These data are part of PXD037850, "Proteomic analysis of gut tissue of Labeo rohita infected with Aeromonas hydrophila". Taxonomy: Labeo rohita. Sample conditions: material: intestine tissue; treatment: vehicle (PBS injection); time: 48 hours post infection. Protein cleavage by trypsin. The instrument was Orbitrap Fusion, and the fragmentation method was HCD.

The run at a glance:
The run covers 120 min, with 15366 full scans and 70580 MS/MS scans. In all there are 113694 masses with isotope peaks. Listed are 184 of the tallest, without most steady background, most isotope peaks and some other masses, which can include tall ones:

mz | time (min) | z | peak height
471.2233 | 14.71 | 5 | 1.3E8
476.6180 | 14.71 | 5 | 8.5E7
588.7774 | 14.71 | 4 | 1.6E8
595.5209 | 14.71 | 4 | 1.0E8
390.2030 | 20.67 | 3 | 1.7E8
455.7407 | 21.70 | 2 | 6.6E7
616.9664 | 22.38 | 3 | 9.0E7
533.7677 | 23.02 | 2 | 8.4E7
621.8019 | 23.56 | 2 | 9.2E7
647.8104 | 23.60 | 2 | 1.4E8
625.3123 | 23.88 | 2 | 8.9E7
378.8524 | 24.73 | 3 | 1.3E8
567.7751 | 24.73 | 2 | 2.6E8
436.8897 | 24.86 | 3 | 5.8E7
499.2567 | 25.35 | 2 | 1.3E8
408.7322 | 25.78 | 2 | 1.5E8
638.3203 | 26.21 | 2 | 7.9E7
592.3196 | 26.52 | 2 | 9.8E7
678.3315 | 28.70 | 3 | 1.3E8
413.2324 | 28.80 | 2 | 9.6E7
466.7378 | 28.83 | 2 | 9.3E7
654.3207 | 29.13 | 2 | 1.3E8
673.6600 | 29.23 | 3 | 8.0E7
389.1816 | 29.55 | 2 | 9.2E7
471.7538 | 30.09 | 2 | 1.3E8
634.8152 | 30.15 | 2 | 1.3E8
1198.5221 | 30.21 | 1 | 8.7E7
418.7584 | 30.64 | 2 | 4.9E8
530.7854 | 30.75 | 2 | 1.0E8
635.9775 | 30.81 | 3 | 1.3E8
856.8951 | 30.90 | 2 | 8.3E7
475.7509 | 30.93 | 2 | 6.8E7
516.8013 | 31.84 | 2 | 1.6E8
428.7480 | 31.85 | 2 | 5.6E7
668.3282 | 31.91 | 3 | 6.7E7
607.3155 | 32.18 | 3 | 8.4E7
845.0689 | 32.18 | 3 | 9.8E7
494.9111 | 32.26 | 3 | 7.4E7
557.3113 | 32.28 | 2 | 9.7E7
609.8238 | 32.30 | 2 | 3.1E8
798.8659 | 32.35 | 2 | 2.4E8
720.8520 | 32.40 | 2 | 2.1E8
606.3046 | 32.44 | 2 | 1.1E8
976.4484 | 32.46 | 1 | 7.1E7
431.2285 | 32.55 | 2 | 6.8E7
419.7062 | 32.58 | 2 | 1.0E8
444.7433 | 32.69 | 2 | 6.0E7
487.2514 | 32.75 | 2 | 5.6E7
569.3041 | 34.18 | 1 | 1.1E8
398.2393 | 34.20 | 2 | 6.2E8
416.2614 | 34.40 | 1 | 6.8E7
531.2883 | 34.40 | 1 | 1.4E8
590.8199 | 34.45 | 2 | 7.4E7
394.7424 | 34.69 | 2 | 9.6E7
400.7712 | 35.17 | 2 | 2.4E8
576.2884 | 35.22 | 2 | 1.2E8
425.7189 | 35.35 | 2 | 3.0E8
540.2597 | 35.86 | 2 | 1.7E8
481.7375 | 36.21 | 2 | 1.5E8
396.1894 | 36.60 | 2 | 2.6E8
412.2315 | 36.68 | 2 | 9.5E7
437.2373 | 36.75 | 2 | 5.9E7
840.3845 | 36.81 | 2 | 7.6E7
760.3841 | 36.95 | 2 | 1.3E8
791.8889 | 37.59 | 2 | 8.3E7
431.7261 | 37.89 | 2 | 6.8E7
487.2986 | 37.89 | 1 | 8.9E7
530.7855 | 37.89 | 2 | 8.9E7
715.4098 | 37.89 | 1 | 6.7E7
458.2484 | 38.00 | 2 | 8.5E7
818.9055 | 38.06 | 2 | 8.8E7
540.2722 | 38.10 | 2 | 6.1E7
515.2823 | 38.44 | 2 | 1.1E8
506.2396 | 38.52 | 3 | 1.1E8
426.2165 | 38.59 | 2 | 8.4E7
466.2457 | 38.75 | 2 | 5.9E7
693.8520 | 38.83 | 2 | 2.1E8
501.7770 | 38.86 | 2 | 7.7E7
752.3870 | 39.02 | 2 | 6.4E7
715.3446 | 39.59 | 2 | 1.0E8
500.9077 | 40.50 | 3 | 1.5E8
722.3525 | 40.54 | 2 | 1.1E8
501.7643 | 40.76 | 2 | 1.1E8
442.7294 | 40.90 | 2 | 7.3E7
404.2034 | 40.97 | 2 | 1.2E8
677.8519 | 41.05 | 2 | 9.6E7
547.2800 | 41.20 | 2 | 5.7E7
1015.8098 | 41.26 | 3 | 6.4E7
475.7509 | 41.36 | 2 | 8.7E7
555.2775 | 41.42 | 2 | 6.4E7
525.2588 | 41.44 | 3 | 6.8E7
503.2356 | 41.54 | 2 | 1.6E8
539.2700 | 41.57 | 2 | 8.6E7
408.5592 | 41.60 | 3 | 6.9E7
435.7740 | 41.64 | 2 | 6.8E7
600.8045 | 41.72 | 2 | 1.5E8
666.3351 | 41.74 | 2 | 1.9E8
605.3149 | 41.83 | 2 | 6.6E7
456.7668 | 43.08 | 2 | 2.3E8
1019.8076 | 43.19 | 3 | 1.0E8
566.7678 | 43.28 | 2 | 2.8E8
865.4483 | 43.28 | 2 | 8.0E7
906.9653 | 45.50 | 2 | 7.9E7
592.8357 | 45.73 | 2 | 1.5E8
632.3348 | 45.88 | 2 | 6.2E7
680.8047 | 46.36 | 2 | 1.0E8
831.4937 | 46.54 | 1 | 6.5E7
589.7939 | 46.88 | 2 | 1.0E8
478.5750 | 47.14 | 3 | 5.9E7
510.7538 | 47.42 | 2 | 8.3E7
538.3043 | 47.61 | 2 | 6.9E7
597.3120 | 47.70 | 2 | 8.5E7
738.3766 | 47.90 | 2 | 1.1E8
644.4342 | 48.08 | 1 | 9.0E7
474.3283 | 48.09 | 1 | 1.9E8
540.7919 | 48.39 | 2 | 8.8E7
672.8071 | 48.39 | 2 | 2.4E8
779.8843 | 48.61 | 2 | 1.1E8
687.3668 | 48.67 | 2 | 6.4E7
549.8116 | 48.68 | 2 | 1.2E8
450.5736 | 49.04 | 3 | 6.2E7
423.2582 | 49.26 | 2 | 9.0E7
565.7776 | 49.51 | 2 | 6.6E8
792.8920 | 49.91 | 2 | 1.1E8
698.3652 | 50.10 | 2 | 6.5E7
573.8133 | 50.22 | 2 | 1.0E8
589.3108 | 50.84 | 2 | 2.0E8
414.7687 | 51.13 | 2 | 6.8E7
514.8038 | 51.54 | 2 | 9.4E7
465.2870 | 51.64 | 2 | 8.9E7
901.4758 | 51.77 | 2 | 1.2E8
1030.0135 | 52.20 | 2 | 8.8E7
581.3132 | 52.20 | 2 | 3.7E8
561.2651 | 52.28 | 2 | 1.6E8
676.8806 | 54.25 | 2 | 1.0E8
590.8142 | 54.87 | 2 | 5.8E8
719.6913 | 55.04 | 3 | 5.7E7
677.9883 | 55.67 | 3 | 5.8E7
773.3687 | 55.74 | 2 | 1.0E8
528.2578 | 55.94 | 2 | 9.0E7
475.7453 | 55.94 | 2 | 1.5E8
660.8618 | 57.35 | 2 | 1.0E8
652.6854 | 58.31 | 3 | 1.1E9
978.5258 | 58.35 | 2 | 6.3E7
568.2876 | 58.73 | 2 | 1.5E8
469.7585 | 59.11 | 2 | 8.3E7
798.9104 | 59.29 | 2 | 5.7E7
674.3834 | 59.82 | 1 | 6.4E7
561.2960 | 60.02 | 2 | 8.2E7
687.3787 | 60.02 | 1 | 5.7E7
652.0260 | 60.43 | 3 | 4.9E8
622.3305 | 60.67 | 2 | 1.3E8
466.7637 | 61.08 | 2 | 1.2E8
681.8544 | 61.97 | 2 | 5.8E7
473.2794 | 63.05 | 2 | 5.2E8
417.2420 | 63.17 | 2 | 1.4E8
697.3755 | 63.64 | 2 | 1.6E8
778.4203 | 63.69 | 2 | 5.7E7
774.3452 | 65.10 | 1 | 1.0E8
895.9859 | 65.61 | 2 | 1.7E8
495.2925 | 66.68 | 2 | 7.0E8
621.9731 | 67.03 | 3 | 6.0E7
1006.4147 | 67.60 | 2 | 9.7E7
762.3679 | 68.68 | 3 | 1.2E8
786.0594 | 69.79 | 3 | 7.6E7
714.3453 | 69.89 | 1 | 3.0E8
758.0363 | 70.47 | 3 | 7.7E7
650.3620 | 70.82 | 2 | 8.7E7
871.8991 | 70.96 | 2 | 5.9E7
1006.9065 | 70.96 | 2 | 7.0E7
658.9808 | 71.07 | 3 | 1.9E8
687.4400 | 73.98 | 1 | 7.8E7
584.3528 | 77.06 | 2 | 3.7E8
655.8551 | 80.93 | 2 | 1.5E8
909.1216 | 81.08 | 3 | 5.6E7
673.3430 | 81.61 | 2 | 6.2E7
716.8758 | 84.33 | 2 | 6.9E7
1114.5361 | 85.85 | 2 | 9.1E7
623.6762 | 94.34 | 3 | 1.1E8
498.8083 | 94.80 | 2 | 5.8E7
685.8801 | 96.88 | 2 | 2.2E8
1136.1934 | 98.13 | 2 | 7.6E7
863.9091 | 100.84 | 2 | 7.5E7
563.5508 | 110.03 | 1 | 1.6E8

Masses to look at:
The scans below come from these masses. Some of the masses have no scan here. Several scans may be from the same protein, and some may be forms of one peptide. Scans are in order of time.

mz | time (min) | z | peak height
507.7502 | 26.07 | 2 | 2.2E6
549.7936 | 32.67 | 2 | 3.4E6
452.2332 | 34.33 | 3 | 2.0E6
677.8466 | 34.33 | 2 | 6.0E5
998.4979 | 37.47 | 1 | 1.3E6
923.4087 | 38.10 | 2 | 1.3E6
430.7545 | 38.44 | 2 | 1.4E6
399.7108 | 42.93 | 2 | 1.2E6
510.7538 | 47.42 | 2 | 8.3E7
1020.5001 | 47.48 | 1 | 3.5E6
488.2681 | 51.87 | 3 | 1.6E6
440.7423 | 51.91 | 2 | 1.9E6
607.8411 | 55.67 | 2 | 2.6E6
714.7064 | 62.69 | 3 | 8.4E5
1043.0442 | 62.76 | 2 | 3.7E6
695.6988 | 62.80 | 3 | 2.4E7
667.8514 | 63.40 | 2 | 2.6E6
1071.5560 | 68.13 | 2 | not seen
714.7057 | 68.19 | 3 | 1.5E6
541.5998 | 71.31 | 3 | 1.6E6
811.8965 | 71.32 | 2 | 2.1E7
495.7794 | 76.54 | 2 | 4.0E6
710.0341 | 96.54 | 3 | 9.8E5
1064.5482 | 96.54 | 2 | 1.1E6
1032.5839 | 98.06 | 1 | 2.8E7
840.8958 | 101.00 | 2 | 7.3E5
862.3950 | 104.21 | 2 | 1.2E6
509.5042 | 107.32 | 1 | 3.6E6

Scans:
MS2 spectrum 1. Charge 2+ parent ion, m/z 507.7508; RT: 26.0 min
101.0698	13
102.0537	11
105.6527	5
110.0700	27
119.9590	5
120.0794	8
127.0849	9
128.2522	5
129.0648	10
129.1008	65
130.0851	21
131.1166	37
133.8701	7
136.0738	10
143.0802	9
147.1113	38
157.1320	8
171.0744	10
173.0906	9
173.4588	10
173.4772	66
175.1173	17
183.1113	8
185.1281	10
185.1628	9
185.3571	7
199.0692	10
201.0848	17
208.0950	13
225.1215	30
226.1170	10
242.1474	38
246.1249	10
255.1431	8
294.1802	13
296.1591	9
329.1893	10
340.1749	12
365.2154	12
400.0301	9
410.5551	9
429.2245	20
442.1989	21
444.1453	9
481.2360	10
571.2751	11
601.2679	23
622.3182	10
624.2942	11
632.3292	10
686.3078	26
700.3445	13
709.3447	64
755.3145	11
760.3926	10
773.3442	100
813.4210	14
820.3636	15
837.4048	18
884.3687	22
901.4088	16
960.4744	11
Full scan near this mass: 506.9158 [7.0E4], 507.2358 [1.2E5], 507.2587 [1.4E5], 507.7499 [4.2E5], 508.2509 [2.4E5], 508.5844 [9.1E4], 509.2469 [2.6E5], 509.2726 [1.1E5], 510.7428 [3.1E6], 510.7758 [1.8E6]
Ranking:
- IQSSSM[+15.9949]AFK	high, 99%
Source protein: Transgelin (ROHU_028681, A0A498M4Q9)
Peaks accounted for: imm Q 101.0698 | imm F 120.0794 | y(1)-H2O 129.1008 | y(1)-NH3 130.0851 | y(1) 147.1113 | b(2)-NH3 225.1215 | b(2) 242.1474 | y(2) 294.1802 | y(3) 365.2154 | y(8)-H2O²⁺ 442.1989 | y(6)-CH4SO 622.3182 | y(6) 686.3078 | y(7)-CH4SO 709.3447 | y(7) 773.3442 | y(8)-CH4SO 837.4048 | y(8)-NH3 884.3687 | y(8) 901.4088

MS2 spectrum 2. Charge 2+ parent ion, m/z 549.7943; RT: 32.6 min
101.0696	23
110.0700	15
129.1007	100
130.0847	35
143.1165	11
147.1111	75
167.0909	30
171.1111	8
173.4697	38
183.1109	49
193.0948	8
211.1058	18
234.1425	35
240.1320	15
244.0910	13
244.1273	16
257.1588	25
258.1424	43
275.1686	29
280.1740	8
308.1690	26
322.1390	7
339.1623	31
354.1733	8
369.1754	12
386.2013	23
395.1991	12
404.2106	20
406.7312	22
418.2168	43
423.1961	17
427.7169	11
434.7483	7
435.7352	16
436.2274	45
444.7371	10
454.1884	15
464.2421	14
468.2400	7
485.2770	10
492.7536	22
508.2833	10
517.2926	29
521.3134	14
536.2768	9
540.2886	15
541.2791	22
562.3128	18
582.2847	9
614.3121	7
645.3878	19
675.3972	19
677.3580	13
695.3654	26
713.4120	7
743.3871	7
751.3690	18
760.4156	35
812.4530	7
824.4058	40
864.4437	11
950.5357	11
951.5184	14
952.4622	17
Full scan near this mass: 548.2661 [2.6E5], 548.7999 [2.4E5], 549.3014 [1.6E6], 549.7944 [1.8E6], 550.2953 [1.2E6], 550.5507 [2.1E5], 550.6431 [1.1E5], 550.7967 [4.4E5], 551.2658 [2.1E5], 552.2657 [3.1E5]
Ranking:
- [-17.0265]-QVQDKIEQK	high, 99%
Source protein: Transgelin (ROHU_028681, A0A498M4Q9)
Peaks accounted for: imm Q 101.0696 | y(1)-H2O 129.1007 | y(1)-NH3 130.0847 | y(1) 147.1111 | a(2) 183.1109 | b(2)-H2O 193.0948 | b(2) 211.1058 | int QD 244.0910 | int DK 244.1273 | y(2)-H2O 257.1588 | y(2)-NH3 258.1424 | y(2) 275.1686 | b(3)-NH3 322.1390 | b(3) 339.1623 | y(3)-H2O 386.2013 | y(3) 404.2106 | y(7)-H2O²⁺ 435.7352 | y(7)-NH3²⁺ 436.2274 | y(7)²⁺ 444.7371 | b(4) 454.1884 | y(4) 517.2926 | precursor-NH3²⁺ 541.2791 | b(5) 582.2847 | y(5) 645.3878 | b(6)-H2O 677.3580 | b(6) 695.3654 | y(6)-NH3 743.3871 | y(6) 760.4156 | b(7) 824.4058 | b(8) 952.4622
Another precursor seems to contribute: LGDHITNLSK [z=2] - b(2) 171.1111 | y(2) 234.1425 | b(4) 423.1961 | b(5) 536.2768 | y(5) 562.3128 | y(6) 675.3972 | b(7) 751.3690 | y(7) 812.4530 | b(8) 864.4437

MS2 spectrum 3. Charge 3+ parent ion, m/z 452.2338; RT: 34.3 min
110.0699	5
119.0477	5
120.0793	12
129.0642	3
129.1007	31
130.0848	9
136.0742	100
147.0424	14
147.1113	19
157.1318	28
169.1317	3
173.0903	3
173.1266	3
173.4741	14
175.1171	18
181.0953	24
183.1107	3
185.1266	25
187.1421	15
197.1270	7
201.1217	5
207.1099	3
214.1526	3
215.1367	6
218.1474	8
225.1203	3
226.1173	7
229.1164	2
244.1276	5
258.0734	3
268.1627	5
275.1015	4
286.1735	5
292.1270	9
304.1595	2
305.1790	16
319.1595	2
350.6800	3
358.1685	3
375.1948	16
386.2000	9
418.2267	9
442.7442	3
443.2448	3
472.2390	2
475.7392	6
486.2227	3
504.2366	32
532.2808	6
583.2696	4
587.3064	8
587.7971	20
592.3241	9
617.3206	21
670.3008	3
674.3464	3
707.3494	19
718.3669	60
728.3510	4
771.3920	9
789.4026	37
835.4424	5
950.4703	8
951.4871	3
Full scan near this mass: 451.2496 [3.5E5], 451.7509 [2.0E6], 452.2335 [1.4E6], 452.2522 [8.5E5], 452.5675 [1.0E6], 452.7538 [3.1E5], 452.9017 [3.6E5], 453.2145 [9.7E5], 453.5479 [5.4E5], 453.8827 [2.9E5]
Ranking:
- YQLDKDSSISAK	high, 99%
Source protein: Non-selective voltage-gated ion channel VDAC3 (H4Q32_007694, A0ABQ8MIG9)
Peaks accounted for: y(1)-H2O 129.1007 | y(1)-NH3 130.0848 | imm Y 136.0742 | y(1) 147.1113 | y(2)-NH3 201.1217 | y(2) 218.1474 | b(2)-NH3 275.1015 | b(2) 292.1270 | y(3) 305.1790 | y(8)²⁺ 418.2267 | int LDKD 472.2390 | y(9)²⁺ 475.7392 | y(10)²⁺ 532.2808 | y(11)-H2O²⁺ 587.3064 | y(11)-NH3²⁺ 587.7971 | y(6) 592.3241 | y(7) 707.3494 | y(8) 835.4424 | y(9) 950.4703

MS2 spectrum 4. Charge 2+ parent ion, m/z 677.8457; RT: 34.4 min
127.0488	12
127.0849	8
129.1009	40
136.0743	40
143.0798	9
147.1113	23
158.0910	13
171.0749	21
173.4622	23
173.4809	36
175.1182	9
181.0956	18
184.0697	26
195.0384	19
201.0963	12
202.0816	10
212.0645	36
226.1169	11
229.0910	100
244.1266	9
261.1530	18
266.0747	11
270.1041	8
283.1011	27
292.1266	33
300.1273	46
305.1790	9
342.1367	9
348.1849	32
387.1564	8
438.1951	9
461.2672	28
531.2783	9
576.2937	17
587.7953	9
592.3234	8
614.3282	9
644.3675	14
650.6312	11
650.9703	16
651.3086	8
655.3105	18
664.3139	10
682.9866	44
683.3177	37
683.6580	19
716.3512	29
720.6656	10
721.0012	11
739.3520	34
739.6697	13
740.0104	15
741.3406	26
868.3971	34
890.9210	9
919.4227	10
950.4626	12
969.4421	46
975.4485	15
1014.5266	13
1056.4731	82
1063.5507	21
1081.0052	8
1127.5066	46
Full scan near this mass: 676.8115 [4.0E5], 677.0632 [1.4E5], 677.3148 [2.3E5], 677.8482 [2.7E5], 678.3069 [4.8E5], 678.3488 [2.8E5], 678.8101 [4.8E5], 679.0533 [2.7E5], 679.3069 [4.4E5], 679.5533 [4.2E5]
The same neutral mass as scan 3, in a different charge state and at about the same time. Recurring here: that scan's b(2), y(1), y(3), y(6) and y(9).
Ranking:
- YQLDKDSSISAK	fairly high, 90%
Source protein: Non-selective voltage-gated ion channel VDAC3 (H4Q32_007694, A0ABQ8MIG9)
Peaks accounted for: y(1)-H2O 129.1009 | imm Y 136.0743 | y(1) 147.1113 | b(2) 292.1266 | y(3) 305.1790 | y(11)-NH3²⁺ 587.7953 | y(6) 592.3234 | y(9) 950.4626 | y(10) 1063.5507
Another precursor seems to contribute: NNASTEYDLSNK [z=2] - b(2) 229.0910 | y(2) 261.1530 | b(3) 300.1273 | y(3) 348.1849 | b(4) 387.1564 | y(4) 461.2672 | y(5) 576.2937 | y(6) 739.3520 | y(7) 868.3971 | y(8) 969.4421 | y(9) 1056.4731 | y(10) 1127.5066

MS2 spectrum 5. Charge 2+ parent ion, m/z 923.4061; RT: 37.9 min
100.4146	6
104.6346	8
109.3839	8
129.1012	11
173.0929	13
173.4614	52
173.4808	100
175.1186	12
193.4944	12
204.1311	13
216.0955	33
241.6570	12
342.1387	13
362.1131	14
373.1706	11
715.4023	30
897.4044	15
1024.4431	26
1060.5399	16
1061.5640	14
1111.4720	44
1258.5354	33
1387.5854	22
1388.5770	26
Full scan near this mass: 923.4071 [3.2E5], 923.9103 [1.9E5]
Ranking:
- SQSGVEFSTGGSSNTDTGK	fairly high, 90%
Source protein: Non-selective voltage-gated ion channel VDAC3 (H4Q32_007694, A0ABQ8MIG9)
Peaks accounted for: y(1)-H2O 129.1012 | y(2) 204.1311 | b(2) 216.0955 | b(4)-H2O 342.1387 | y(11) 1024.4431 | y(12) 1111.4720 | y(13) 1258.5354 | y(14) 1387.5854 | y(14) 13C 1388.5770

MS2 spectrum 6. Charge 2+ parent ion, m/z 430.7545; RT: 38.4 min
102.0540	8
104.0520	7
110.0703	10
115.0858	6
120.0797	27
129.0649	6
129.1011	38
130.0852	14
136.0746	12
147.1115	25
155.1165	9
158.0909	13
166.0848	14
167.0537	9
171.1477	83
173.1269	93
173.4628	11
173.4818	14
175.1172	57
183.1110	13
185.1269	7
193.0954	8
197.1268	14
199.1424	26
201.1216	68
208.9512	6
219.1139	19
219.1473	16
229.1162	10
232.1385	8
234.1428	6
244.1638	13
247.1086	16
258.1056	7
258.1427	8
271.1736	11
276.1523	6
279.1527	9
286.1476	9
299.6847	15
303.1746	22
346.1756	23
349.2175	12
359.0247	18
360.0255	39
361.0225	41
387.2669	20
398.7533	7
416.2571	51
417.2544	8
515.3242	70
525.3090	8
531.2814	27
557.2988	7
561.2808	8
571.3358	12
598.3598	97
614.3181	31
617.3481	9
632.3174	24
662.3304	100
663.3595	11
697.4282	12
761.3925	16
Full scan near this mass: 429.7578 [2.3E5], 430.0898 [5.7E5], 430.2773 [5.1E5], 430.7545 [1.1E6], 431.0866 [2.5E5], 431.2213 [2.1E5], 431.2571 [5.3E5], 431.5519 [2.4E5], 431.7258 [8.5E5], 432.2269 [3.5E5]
Ranking:
- VVM[+15.9949]VLAGR	high, 99%
Source protein: 60S ribosomal protein L27 (ROHU_015748, A0A498L707)
Peaks accounted for: imm M 104.0520 | y(1)-NH3 158.0909 | a(2) 171.1477 | y(1) 175.1172 | b(2) 199.1424 | y(2) 232.1385 | y(3)-NH3 286.1476 | y(3) 303.1746 | b(3) 346.1756 | precursor-CH4SO²⁺ 398.7533 | y(4) 416.2571 | y(5) 515.3242 | y(6)-CH4SO 598.3598 | y(7)-CH4SO 697.4282

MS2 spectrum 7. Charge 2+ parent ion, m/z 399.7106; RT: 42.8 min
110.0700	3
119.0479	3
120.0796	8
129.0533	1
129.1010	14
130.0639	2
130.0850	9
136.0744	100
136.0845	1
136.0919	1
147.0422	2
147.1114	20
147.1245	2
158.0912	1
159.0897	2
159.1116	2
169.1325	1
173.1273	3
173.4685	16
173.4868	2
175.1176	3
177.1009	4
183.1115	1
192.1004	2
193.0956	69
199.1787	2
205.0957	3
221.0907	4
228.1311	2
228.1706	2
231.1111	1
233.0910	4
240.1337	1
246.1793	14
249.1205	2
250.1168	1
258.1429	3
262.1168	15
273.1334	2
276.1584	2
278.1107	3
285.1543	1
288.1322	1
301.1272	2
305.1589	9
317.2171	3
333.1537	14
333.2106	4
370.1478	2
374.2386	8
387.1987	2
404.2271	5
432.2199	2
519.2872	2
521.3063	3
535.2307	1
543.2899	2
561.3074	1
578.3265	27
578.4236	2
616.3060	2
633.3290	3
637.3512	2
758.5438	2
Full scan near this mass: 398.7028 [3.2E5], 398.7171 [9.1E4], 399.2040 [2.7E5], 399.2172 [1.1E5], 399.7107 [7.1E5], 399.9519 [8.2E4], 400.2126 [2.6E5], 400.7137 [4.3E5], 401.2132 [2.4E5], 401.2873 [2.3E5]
Ranking:
- GYGFGAVK	high, 99%
Source protein: Non-selective voltage-gated ion channel VDAC3 (H4Q32_007694, A0ABQ8MIG9)
Peaks accounted for: imm F 120.0796 | y(1)-H2O 129.1010 | y(1)-NH3 130.0850 | imm Y 136.0744 | y(1) 147.1114 | int GF-CO 177.1009 | a(2) 193.0956 | int GF 205.0957 | b(2) 221.0907 | int GAV 228.1311 | y(2)-H2O 228.1706 | y(2) 246.1793 | a(3) 250.1168 | int GFG 262.1168 | b(3) 278.1107 | y(3) 317.2171 | int GFGA 333.1537 | y(4) 374.2386 | y(5) 521.3063 | b(6)-H2O 535.2307 | y(6)-NH3 561.3074 | y(6) 578.3265

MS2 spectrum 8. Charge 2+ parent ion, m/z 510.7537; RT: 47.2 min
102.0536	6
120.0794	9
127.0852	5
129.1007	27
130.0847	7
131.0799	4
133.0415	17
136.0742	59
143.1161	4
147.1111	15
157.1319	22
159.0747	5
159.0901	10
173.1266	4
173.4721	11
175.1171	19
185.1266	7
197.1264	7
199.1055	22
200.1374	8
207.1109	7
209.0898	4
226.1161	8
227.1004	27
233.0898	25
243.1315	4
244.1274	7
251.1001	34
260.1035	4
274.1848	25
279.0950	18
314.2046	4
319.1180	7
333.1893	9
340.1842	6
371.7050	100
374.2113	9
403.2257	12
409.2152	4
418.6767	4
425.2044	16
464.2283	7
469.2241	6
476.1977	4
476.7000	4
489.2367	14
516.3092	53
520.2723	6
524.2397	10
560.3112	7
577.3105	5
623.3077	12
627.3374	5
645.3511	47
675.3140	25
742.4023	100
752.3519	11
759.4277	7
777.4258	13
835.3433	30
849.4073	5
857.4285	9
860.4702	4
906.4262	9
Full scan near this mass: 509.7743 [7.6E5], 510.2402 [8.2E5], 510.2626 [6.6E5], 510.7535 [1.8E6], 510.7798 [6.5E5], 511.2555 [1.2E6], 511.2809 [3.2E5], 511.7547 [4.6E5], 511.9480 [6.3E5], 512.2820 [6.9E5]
Ranking:
- YDPELEVR	high, 99%
Source protein: Transgelin (ROHU_028681, A0A498M4Q9)
Peaks accounted for: imm E 102.0536 | imm Y 136.0742 | y(1) 175.1171 | int PE-CO 199.1055 | int PE-H2O 209.0898 | int PE 227.1004 | int EL 243.1315 | a(2) 251.1001 | y(2) 274.1848 | b(2) 279.0950 | int PEL 340.1842 | y(6)²⁺ 371.7050 | y(3) 403.2257 | int PELE 469.2241 | y(4) 516.3092 | y(5)-H2O 627.3374 | y(5) 645.3511 | y(6) 742.4023 | y(7) 857.4285
Another precursor seems to contribute: LGPEVDAYR [z=2] - y(3) 409.2152 | y(4) 524.2397 | y(5) 623.3077 | y(6) 752.3519 | y(7) 849.4073 | y(8) 906.4262

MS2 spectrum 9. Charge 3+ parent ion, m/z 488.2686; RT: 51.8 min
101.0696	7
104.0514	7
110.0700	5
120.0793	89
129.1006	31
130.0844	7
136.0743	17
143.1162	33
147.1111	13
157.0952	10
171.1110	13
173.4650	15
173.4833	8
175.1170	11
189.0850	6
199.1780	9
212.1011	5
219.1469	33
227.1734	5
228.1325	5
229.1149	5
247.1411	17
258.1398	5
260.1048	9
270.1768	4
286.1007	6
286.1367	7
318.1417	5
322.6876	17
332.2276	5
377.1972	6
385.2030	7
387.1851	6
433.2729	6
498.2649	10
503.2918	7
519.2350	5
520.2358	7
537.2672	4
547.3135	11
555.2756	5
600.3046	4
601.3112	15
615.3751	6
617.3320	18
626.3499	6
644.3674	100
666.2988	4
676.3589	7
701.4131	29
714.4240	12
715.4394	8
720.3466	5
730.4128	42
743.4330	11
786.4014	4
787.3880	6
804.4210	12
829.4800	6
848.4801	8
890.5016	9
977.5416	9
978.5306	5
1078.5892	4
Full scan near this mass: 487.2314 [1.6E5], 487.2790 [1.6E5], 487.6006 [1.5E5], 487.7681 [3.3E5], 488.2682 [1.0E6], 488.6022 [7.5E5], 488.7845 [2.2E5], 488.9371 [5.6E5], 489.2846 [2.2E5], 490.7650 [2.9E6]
Ranking:
- VGLDTSFVPNTGKK	high, 99%
Source protein: Non-selective voltage-gated ion channel VDAC3 (H4Q32_007694, A0ABQ8MIG9)
Peaks accounted for: imm F 120.0793 | a(2) 129.1006 | y(1)-NH3 130.0844 | int GL-CO 143.1162 | y(1) 147.1111 | b(2) 157.0952 | int GL 171.1110 | int TS 189.0850 | int PN 212.1011 | int FV-CO 219.1469 | int LD 229.1149 | int FV 247.1411 | b(3) 270.1768 | int GLD 286.1367 | y(6)²⁺ 322.6876 | y(3) 332.2276 | b(4) 385.2030 | int GLDT 387.1851 | y(4) 433.2729 | int PNTGK 498.2649 | y(5) 547.3135 | b(6)-H2O 555.2756 | y(6)-H2O 626.3499 | y(6) 644.3674 | b(7) 720.3466 | y(7) 743.4330 | y(8) 890.5016 | y(9) 977.5416 | y(10) 1078.5892

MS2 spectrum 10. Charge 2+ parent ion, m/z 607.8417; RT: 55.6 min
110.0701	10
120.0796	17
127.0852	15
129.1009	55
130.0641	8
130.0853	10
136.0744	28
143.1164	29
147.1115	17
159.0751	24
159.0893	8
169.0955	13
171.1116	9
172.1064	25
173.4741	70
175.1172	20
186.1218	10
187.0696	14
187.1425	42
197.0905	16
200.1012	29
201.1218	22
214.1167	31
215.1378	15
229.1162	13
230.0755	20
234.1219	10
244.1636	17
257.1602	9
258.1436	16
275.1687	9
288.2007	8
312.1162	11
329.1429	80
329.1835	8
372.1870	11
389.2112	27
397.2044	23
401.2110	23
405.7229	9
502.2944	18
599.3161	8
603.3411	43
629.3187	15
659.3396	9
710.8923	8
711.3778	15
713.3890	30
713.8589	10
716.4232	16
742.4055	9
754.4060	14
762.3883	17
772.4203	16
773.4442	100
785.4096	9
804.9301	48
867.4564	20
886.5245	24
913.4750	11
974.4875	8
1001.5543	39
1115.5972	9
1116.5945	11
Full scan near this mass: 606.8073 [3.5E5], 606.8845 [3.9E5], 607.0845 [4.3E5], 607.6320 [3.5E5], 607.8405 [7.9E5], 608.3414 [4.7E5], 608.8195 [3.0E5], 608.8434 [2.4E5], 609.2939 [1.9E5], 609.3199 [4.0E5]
Ranking:
- VNDLGLTLNQK	high, 99%
Source protein: Non-selective voltage-gated ion channel VDAC3 (H4Q32_007694, A0ABQ8MIG9)
Peaks accounted for: y(1)-H2O 129.1009 | y(1)-NH3 130.0853 | y(1) 147.1115 | a(2) 186.1218 | b(2)-NH3 197.0905 | b(2) 214.1167 | y(2)-H2O 257.1602 | y(2)-NH3 258.1436 | y(2) 275.1687 | b(3)-NH3 312.1162 | b(3) 329.1429 | y(3)-NH3 372.1870 | y(3) 389.2112 | y(4) 502.2944 | precursor-NH3²⁺ 599.3161 | y(5) 603.3411 | y(6) 716.4232 | y(7) 773.4442 | y(8) 886.5245 | y(9) 1001.5543 | y(10) 1115.5972 | y(10) 13C 1116.5945

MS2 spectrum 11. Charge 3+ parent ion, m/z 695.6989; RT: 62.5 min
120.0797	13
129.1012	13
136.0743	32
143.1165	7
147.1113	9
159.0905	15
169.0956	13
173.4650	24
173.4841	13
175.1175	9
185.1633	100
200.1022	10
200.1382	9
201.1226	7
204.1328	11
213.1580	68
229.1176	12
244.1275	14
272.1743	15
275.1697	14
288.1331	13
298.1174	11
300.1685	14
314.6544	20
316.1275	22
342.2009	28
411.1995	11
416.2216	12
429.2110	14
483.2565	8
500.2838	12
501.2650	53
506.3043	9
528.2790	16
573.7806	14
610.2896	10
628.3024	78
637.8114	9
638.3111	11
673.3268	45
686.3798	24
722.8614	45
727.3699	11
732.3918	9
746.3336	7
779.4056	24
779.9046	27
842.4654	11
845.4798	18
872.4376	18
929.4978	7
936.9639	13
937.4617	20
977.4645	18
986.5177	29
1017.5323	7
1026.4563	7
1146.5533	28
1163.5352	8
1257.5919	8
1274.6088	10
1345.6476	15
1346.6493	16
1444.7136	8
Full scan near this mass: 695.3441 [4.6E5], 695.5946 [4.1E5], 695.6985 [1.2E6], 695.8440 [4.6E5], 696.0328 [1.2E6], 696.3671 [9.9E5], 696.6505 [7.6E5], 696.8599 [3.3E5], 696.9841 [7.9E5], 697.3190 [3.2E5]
Ranking:
- LVEWIVAQC[+57.0215]GSGVGKPEAGK	high, 99%
Source protein: Transgelin (ROHU_028681, A0A498M4Q9)
Peaks accounted for: y(1)-H2O 129.1012 | y(1) 147.1113 | imm W 159.0905 | a(2) 185.1633 | int AQ 200.1022 | int VE-CO 201.1226 | y(2) 204.1328 | b(2) 213.1580 | int VE 229.1176 | int SGV 244.1275 | int WI-CO 272.1743 | y(3) 275.1697 | int EW-CO 288.1331 | int EW-H2O 298.1174 | int WI 300.1685 | int EW 316.1275 | b(3) 342.2009 | int EWI-H2O 411.1995 | int EWI 429.2110 | y(5)-H2O 483.2565 | a(4) 500.2838 | y(5) 501.2650 | b(4) 528.2790 | y(12)²⁺ 573.7806 | y(13)²⁺ 637.8114 | y(13)²⁺ 13C 638.3111 | y(14)²⁺ 673.3268 | y(7) 686.3798 | y(15)²⁺ 722.8614 | y(16)²⁺ 779.4056 | y(16)²⁺ 13C 779.9046 | y(9) 842.4654 | y(17)²⁺ 872.4376 | y(10) 929.4978 | y(18)²⁺ 936.9639 | y(18)²⁺ 13C 937.4617 | y(11) 986.5177 | y(12) 1146.5533 | y(13)-NH3 1257.5919 | y(13) 1274.6088 | y(14) 1345.6476 | y(14) 13C 1346.6493 | y(15) 1444.7136

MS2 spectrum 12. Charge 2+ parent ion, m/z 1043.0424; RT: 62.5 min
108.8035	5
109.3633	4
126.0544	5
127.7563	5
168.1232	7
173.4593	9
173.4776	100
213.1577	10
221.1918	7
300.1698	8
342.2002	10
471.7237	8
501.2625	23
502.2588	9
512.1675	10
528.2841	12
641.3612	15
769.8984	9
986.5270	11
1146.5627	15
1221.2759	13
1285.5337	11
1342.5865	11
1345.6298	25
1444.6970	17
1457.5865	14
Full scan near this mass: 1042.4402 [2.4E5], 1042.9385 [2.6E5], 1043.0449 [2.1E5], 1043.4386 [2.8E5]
Same neutral mass as scan 11, at another charge and at about the same time. The peaks in common include that scan's b(2), b(3), b(4), y(5), y(11), y(12), y(14) and y(15).
Ranking:
- LVEWIVAQC[+57.0215]GSGVGKPEAGK	fairly high, 90%
Source protein: Transgelin (ROHU_028681, A0A498M4Q9)
Peaks accounted for: b(2) 213.1577 | b(3) 342.2002 | y(5) 501.2625 | b(4) 528.2841 | b(5) 641.3612 | y(11) 986.5270 | y(12) 1146.5627 | y(14) 1345.6298 | y(15) 1444.6970

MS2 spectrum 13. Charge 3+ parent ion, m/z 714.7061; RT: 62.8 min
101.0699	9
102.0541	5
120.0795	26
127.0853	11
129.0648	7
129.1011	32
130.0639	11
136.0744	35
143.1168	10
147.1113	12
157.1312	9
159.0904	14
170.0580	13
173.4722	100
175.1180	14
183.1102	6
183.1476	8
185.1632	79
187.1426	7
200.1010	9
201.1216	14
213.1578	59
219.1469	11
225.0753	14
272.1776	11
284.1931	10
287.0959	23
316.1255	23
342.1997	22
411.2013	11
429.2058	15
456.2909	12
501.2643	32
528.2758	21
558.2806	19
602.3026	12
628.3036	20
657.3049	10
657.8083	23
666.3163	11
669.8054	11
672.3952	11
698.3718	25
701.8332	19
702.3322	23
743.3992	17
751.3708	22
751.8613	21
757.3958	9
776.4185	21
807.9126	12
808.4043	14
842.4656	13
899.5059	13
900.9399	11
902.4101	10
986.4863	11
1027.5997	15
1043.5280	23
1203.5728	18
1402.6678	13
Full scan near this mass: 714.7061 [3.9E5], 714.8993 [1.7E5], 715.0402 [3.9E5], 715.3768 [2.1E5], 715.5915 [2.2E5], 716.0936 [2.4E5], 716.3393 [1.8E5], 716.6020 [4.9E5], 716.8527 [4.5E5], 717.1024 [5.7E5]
Ranking:
- LVEWIVAQC[+57.0215]GSGVGK[+57.0215]PEAGK	very low, 35%
- LVEWIVAQC[+57.0215]GSGVGKPE[+57.0215]AGK	very low, 35%
The peaks do not settle the modification site.
Source protein: Transgelin (ROHU_028681, A0A498M4Q9), if the peptide is right
Peaks accounted for (first sequence): imm Q 101.0699 | imm E 102.0541 | int AG 129.0648 | y(1)-H2O 129.1011 | y(1) 147.1113 | imm W 159.0904 | a(2) 185.1632 | int AQ 200.1010 | b(2) 213.1578 | int IVA 284.1931 | int EW 316.1255 | b(3) 342.1997 | y(5) 501.2643 | b(4) 528.2758 | y(13)-H2O²⁺ 657.3049 | y(13)-NH3²⁺ 657.8083 | y(13)²⁺ 666.3163 | y(14)²⁺ 701.8332 | y(14)²⁺ 13C 702.3322 | y(7) 743.3992 | y(15)²⁺ 751.3708 | y(16)²⁺ 807.9126 | y(8) 842.4656 | y(17)²⁺ 900.9399 | y(11) 1043.5280 | y(12) 1203.5728 | y(14) 1402.6678

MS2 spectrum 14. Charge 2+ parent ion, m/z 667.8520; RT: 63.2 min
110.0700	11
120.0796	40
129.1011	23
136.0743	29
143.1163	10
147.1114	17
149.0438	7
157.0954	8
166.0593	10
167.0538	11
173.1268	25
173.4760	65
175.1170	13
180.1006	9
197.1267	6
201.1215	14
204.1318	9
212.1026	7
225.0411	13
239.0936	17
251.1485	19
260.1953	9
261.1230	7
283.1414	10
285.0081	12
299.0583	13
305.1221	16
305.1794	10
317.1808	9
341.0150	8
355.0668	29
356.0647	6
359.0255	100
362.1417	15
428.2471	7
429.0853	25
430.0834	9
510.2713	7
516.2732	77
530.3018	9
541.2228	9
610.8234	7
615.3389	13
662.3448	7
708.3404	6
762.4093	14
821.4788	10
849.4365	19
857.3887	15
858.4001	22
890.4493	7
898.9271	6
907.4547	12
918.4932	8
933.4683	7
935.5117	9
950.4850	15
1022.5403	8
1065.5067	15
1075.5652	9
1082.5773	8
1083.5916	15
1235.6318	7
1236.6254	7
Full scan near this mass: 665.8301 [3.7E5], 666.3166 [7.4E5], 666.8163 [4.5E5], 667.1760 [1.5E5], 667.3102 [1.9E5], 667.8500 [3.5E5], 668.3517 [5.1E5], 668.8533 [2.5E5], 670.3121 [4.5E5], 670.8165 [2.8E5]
Compared with scan 9, the neutral mass is about 128.09 Da lighter. Shared peaks include that scan's b(2) and y(1). Moved by the same mass: that scan's y(3) to 204.1318 (y(2) here), y(4) to 305.1794 (y(3) here), y(6) to 516.2732 (y(5) here), y(7) to 615.3389 (y(6) here), y(8) to 762.4093 (y(7) here).
Ranking:
- VGLDTSFVPNTGK	high, 99%
Source protein: Non-selective voltage-gated ion channel VDAC3 (H4Q32_007694, A0ABQ8MIG9)
Peaks accounted for: imm F 120.0796 | a(2) 129.1011 | y(1) 147.1114 | b(2) 157.0954 | y(2) 204.1318 | y(3) 305.1794 | y(5) 516.2732 | y(6) 615.3389 | y(7) 762.4093 | y(8) 849.4365 | y(9)-NH3 933.4683 | y(9) 950.4850 | y(10) 1065.5067

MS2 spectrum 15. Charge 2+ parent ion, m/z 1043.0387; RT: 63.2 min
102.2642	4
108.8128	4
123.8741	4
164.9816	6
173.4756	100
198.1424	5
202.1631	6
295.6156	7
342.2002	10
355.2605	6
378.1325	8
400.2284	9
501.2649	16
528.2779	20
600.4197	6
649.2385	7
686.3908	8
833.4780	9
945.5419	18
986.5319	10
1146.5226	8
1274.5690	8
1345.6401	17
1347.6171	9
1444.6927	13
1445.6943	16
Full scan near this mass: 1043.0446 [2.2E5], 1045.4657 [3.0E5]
The same precursor as scan 12. Shared peaks include scan 12's b(3), b(4), y(5), y(11), y(14) and y(15).
Ranking:
- LVEWIVAQC[+57.0215]GSGVGKPEAGK	fairly high, 90%
Source protein: Transgelin (ROHU_028681, A0A498M4Q9)
Peaks accounted for: b(3) 342.2002 | y(5) 501.2649 | b(4) 528.2779 | y(7) 686.3908 | y(11) 986.5319 | y(14) 1345.6401 | y(15) 1444.6927 | y(15) 13C 1445.6943

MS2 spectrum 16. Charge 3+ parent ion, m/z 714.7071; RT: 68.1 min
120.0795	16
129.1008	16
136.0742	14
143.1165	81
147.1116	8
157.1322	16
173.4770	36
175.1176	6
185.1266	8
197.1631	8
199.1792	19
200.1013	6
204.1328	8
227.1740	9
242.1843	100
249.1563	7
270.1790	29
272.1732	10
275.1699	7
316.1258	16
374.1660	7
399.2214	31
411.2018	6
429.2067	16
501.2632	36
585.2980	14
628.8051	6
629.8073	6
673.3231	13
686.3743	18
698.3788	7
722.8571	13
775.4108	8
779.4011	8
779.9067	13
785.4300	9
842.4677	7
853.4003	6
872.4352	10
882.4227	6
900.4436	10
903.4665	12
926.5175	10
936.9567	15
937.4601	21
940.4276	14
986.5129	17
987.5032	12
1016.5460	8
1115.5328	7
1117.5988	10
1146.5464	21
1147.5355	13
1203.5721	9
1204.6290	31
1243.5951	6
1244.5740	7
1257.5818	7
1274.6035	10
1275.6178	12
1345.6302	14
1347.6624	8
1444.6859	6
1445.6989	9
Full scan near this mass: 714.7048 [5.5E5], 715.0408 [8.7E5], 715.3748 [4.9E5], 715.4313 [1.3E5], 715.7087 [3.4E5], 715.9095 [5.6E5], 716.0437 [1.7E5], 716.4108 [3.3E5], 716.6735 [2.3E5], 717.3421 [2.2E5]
Relative to scan 11, the neutral mass is about 57.02 Da heavier. Shared peaks include scan 11's y(13), y(14), y(14)²⁺, y(15), y(15)²⁺, y(16)²⁺, y(17)²⁺ and y(18)²⁺. Moved by the same mass: scan 11's b(2) to 270.1790, b(3) to 399.2214, b(4) to 585.2980.
Ranking:
- [+57.0215]-LVEWIVAQC[+57.0215]GSGVGKPEAGK	low, 60%
Source protein: Transgelin (ROHU_028681, A0A498M4Q9), if the peptide is right
Peaks accounted for: y(1)-H2O 129.1008 | a(1) 143.1165 | y(1) 147.1116 | int AQ 200.1013 | y(2) 204.1328 | a(2) 242.1843 | b(2) 270.1790 | y(3) 275.1699 | int EW 316.1258 | b(3) 399.2214 | int EWI-H2O 411.2018 | int EWI 429.2067 | y(5) 501.2632 | b(4) 585.2980 | y(13)-H2O²⁺ 628.8051 | y(14)²⁺ 673.3231 | y(7) 686.3743 | b(5) 698.3788 | y(15)²⁺ 722.8571 | y(16)²⁺ 779.4011 | y(16)²⁺ 13C 779.9067 | y(9) 842.4677 | y(17)²⁺ 872.4352 | y(18)²⁺ 936.9567 | y(18)²⁺ 13C 937.4601 | y(11) 986.5129 | y(12) 1146.5464 | y(13)-NH3 1257.5818 | y(13) 1274.6035 | y(13) 13C 1275.6178 | y(14) 1345.6302 | y(15) 1444.6859 | y(15) 13C 1445.6989

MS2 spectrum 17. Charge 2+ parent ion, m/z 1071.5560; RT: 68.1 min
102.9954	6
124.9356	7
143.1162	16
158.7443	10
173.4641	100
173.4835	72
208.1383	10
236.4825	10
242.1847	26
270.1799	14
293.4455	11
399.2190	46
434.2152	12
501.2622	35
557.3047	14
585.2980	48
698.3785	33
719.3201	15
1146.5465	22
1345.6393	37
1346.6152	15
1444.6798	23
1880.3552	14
Ranking:
- [+57.0215]-LVEWIVAQC[+57.0215]GSGVGKPEAGK	low, 40%
Source protein: Transgelin (ROHU_028681, A0A498M4Q9), if the peptide is right
Peaks accounted for: a(1) 143.1162 | a(2) 242.1847 | b(2) 270.1799 | b(3) 399.2190 | y(5) 501.2622 | a(4) 557.3047 | b(4) 585.2980 | b(5) 698.3785 | y(12) 1146.5465 | y(14) 1345.6393

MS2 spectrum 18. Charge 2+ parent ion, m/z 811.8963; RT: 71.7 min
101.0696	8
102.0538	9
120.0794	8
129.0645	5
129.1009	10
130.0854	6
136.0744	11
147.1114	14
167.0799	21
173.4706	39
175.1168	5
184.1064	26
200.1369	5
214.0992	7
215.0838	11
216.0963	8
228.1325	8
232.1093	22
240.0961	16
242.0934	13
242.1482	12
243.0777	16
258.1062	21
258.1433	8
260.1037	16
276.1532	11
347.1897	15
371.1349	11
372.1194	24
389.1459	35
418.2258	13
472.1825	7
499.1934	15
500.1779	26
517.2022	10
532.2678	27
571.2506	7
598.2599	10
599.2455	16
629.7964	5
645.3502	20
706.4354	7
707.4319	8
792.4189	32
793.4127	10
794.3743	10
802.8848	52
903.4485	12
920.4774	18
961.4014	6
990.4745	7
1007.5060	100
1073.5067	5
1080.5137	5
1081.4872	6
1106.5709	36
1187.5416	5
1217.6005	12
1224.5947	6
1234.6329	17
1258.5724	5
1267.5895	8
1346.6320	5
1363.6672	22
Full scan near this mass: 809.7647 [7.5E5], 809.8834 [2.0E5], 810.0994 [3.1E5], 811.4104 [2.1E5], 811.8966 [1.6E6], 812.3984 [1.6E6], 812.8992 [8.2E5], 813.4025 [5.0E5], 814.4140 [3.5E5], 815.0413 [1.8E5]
Ranking:
- QMEQVSQFLNAAEK	high, 99%
Source protein: Transgelin (ROHU_028681, A0A498M4Q9)
Peaks accounted for: a(1) 101.0696 | imm E 102.0538 | imm F 120.0794 | y(1)-H2O 129.1009 | y(1)-NH3 130.0854 | y(1) 147.1114 | int QV-CO 200.1369 | int SQ 216.0963 | int QV 228.1325 | a(2) 232.1093 | int EQ-H2O 240.0961 | b(2)-H2O 242.0934 | b(2)-NH3 243.0777 | int EQ 258.1062 | y(2)-H2O 258.1433 | b(2) 260.1037 | y(2) 276.1532 | y(3) 347.1897 | b(3)-H2O 371.1349 | b(3)-NH3 372.1194 | b(3) 389.1459 | y(4) 418.2258 | b(4)-H2O 499.1934 | b(4)-NH3 500.1779 | b(4) 517.2022 | y(5) 532.2678 | b(5)-H2O 598.2599 | b(5)-NH3 599.2455 | y(6) 645.3502 | y(7) 792.4189 | precursor-H2O²⁺ 802.8848 | y(8)-NH3 903.4485 | y(8) 920.4774 | b(8)-NH3 961.4014 | y(9)-NH3 990.4745 | y(9) 1007.5060 | b(9)-H2O 1073.5067 | y(10) 1106.5709 | b(10)-H2O 1187.5416 | y(11)-NH3 1217.6005 | y(11) 1234.6329 | b(11)-H2O 1258.5724 | y(12) 1363.6672

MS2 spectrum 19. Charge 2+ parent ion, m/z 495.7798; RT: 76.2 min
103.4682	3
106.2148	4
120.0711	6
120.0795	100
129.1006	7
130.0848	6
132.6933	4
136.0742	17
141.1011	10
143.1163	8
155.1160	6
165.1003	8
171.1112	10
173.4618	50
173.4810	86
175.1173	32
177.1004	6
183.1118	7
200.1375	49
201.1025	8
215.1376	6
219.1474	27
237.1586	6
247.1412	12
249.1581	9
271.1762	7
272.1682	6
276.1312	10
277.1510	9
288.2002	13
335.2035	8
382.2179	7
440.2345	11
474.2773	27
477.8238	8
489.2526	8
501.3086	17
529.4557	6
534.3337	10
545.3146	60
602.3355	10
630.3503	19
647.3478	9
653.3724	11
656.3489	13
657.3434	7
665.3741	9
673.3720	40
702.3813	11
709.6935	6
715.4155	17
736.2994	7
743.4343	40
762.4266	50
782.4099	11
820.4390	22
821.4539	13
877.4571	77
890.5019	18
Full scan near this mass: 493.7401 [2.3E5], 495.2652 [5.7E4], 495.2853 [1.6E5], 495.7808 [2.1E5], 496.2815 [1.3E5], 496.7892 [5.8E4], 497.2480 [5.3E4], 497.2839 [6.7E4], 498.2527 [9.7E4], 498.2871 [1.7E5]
Ranking:
- LGFQAWLR	high, 99%
Source protein: Transgelin (ROHU_028681, A0A498M4Q9)
Peaks accounted for: imm F 120.0795 | a(2) 143.1163 | b(2) 171.1112 | y(1) 175.1173 | y(2)-NH3 271.1762 | y(2) 288.2002 | y(3) 474.2773 | y(4) 545.3146 | y(5)-NH3 656.3489 | y(5) 673.3720 | y(6) 820.4390 | y(7) 877.4571

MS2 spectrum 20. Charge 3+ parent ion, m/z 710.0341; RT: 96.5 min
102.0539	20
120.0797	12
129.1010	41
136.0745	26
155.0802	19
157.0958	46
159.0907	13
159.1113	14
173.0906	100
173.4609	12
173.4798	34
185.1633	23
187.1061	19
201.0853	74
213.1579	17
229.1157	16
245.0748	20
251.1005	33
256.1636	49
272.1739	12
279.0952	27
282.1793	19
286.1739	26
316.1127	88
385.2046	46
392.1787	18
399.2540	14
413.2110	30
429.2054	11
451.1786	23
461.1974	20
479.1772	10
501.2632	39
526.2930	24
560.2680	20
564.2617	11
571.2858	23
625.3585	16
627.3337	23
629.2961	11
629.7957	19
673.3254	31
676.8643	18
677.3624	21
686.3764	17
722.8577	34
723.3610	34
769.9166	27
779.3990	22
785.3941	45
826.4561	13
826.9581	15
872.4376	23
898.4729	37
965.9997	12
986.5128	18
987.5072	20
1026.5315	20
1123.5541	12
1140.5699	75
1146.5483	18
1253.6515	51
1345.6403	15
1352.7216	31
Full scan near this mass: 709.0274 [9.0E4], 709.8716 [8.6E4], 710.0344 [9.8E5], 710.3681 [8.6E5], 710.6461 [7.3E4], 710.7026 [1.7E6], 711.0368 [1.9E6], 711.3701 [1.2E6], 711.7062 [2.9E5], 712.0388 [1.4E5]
Compared with scan 11, the neutral mass is about 43.01 Da heavier. Recurring here: that scan's y(7), y(11), y(12), y(14), y(14)²⁺, y(15)²⁺, y(16)²⁺ and y(17)²⁺. Moved by the same mass: scan 11's b(2) to 256.1636, b(3) to 385.2046, b(4) to 571.2858.
Ranking:
- [+43.0058]-LVEWIVAQC[+57.0215]GSGVGKPEAGK	fairly high, 85%
Source protein: Transgelin (ROHU_028681, A0A498M4Q9)
Peaks accounted for: imm E 102.0539 | a(1) 129.1010 | b(1) 157.0958 | imm W 159.0907 | y(2)-NH3 187.1061 | b(2) 256.1636 | b(3) 385.2046 | y(5) 501.2632 | b(4) 571.2858 | y(13)-NH3²⁺ 629.2961 | y(14)²⁺ 673.3254 | y(7) 686.3764 | y(15)²⁺ 722.8577 | y(15)²⁺ 13C 723.3610 | y(16)²⁺ 779.3990 | y(17)²⁺ 872.4376 | y(11) 986.5128 | y(12) 1146.5483 | y(14) 1345.6403

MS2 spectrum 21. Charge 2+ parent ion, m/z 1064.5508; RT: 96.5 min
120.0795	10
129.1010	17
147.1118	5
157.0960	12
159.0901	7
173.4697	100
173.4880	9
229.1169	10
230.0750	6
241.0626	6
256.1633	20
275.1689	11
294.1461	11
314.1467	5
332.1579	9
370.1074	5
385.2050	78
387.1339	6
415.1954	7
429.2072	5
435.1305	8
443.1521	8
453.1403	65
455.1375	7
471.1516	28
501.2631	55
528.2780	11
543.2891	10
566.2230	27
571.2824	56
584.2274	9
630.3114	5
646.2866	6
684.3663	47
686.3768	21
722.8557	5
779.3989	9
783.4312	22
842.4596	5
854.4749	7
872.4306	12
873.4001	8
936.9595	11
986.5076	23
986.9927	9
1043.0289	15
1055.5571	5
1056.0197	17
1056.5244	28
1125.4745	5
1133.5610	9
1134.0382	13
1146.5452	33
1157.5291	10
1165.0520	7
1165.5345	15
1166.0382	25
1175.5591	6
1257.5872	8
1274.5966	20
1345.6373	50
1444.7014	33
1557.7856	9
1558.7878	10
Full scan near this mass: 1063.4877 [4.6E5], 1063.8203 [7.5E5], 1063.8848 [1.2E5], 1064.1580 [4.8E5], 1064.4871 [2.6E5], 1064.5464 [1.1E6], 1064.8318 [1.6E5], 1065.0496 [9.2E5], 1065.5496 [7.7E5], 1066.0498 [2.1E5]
Same neutral mass as scan 20, at another charge and at about the same time. Shared peaks include that scan's y(5), y(7), y(11), y(12), y(14), y(15)²⁺, y(16)²⁺ and y(17)²⁺.
Ranking:
- [+43.0058]-LVEWIVAQC[+57.0215]GSGVGKPEAGK	fairly high, 90%
Source protein: Transgelin (ROHU_028681, A0A498M4Q9)
Peaks accounted for: a(1) 129.1010 | y(1) 147.1118 | b(1) 157.0960 | imm W 159.0901 | int VE 229.1169 | b(2) 256.1633 | y(3) 275.1689 | b(3) 385.2050 | int VEW 415.1954 | int EWI 429.2072 | y(5) 501.2631 | int VEWI 528.2780 | a(4) 543.2891 | b(4) 571.2824 | b(5) 684.3663 | y(7) 686.3768 | y(15)²⁺ 722.8557 | y(16)²⁺ 779.3989 | b(6) 783.4312 | y(9) 842.4596 | b(7) 854.4749 | y(17)²⁺ 872.4306 | y(18)²⁺ 936.9595 | y(11) 986.5076 | precursor-NH3²⁺ 1056.0197 | precursor-NH3²⁺ 13C 1056.5244 | y(12) 1146.5452 | y(13)-NH3 1257.5872 | y(13) 1274.5966 | y(14) 1345.6373 | y(15) 1444.7014 | y(16) 1557.7856 | y(16) 13C 1558.7878

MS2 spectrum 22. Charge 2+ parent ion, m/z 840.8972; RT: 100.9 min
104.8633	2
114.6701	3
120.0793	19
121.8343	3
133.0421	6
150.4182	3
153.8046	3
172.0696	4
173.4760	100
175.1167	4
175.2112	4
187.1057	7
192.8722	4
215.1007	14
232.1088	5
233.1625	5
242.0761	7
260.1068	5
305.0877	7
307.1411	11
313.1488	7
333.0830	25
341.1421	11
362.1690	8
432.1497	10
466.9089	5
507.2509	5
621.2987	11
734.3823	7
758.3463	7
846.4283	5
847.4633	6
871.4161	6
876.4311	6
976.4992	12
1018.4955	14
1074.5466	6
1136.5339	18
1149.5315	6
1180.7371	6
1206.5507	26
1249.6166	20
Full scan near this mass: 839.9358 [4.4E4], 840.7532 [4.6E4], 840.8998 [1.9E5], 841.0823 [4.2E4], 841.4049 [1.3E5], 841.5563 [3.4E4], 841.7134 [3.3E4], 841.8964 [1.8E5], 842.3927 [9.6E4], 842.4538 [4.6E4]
Ranking:
- DGC[+57.0215]VLC[+57.0215]ELINSLC[+57.0215]K	fairly high, 90%
Source protein: Transgelin (ROHU_028681, A0A498M4Q9)
Peaks accounted for: imm C(cam) 133.0421 | a(3) 305.0877 | y(2) 307.1411 | b(3) 333.0830 | b(4) 432.1497 | y(4) 507.2509 | y(5) 621.2987 | y(6) 734.3823 | y(7) 847.4633 | y(8) 976.4992 | y(9) 1136.5339 | y(10) 1249.6166

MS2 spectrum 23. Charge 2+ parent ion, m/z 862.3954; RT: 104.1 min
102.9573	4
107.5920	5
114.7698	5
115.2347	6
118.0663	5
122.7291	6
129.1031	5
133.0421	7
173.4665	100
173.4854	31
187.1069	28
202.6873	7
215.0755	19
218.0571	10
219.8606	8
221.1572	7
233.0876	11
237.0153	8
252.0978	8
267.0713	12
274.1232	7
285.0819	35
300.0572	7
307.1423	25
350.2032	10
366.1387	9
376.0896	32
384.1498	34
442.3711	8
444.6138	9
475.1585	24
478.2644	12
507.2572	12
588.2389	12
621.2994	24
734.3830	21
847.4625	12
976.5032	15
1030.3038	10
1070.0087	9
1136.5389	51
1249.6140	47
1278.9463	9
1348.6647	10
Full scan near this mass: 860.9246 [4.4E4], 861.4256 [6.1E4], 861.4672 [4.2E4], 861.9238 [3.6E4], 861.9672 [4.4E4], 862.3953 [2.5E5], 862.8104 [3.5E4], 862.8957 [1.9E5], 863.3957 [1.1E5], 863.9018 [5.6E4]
Compared with scan 22, this peptide measures about 43.00 Da heavier. Shared peaks include scan 22's y(2), y(4), y(5), y(6), y(7), y(8), y(9) and y(10). Shifted by that mass: that scan's b(3) to 376.0896, b(4) to 475.1585.
Ranking:
- [+43.0058]-DGC[+57.0215]VLC[+57.0215]ELINSLC[+57.0215]K	medium, 80%
Source protein: Transgelin (ROHU_028681, A0A498M4Q9), if the peptide is right
Peaks accounted for: y(1)-H2O 129.1031 | imm C(cam) 133.0421 | y(2) 307.1423 | b(3) 376.0896 | b(4) 475.1585 | y(4) 507.2572 | b(5) 588.2389 | y(5) 621.2994 | y(6) 734.3830 | y(7) 847.4625 | y(8) 976.5032 | y(9) 1136.5389 | y(10) 1249.6140

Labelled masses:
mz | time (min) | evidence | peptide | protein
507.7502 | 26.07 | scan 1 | IQSSSM[+15.9949]AFK | Transgelin (A0A498M4Q9)
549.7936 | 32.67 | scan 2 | [-17.0265]-QVQDKIEQK | Transgelin (A0A498M4Q9)
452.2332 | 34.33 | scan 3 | YQLDKDSSISAK | Non-selective voltage-gated ion channel VDAC3 (A0ABQ8MIG9)
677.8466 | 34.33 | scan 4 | YQLDKDSSISAK | Non-selective voltage-gated ion channel VDAC3 (A0ABQ8MIG9)
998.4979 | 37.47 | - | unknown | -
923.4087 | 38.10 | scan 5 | SQSGVEFSTGGSSNTDTGK | Non-selective voltage-gated ion channel VDAC3 (A0ABQ8MIG9)
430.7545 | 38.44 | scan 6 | VVM[+15.9949]VLAGR | 60S ribosomal protein L27 (A0A498L707)
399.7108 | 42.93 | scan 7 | GYGFGAVK | Non-selective voltage-gated ion channel VDAC3 (A0ABQ8MIG9)
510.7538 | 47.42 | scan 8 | YDPELEVR | Transgelin (A0A498M4Q9)
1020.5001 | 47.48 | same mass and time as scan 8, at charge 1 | YDPELEVR | Transgelin (A0A498M4Q9)
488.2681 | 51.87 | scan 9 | VGLDTSFVPNTGKK | Non-selective voltage-gated ion channel VDAC3 (A0ABQ8MIG9)
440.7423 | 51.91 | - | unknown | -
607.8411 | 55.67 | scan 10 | VNDLGLTLNQK | Non-selective voltage-gated ion channel VDAC3 (A0ABQ8MIG9)
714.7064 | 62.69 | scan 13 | LVEWIVAQC[+57.0215]GSGVGK[+57.0215]PEAGK (only a guess) | Transgelin (A0A498M4Q9), if the peptide is right
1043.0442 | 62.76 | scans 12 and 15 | LVEWIVAQC[+57.0215]GSGVGKPEAGK | Transgelin (A0A498M4Q9)
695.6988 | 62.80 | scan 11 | LVEWIVAQC[+57.0215]GSGVGKPEAGK | Transgelin (A0A498M4Q9)
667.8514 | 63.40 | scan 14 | VGLDTSFVPNTGK | Non-selective voltage-gated ion channel VDAC3 (A0ABQ8MIG9)
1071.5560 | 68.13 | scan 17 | [+57.0215]-LVEWIVAQC[+57.0215]GSGVGKPEAGK (only a guess) | Transgelin (A0A498M4Q9), if the peptide is right
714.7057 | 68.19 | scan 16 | [+57.0215]-LVEWIVAQC[+57.0215]GSGVGKPEAGK (uncertain) | Transgelin (A0A498M4Q9), if the peptide is right
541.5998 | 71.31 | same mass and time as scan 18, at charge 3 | QMEQVSQFLNAAEK | Transgelin (A0A498M4Q9)
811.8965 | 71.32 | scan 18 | QMEQVSQFLNAAEK | Transgelin (A0A498M4Q9)
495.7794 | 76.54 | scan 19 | LGFQAWLR | Transgelin (A0A498M4Q9)
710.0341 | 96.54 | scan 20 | [+43.0058]-LVEWIVAQC[+57.0215]GSGVGKPEAGK | Transgelin (A0A498M4Q9)
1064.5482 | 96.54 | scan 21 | [+43.0058]-LVEWIVAQC[+57.0215]GSGVGKPEAGK | Transgelin (A0A498M4Q9)
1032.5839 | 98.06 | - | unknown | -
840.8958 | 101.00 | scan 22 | DGC[+57.0215]VLC[+57.0215]ELINSLC[+57.0215]K | Transgelin (A0A498M4Q9)
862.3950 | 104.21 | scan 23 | [+43.0058]-DGC[+57.0215]VLC[+57.0215]ELINSLC[+57.0215]K (uncertain) | Transgelin (A0A498M4Q9), if the peptide is right
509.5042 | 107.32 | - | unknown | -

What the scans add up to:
- Scans 1, 2, 8, 11, 12, 15, 18, 19, 20, 21 and 22: 7 peptides of Transgelin (ROHU_028681, A0A498M4Q9). These scans cover residues 195-253 and 260-282 of its 381 residues. Scans 13, 16, 17 and 23 may belong here too.
- Scans 3, 4, 5, 7, 9, 10 and 14: 6 peptides of Non-selective voltage-gated ion channel VDAC3 (H4Q32_007694, A0ABQ8MIG9). These scans cover residues 144-151, 158-176, 187-197, 220-233 and 348-359 of its 406 residues.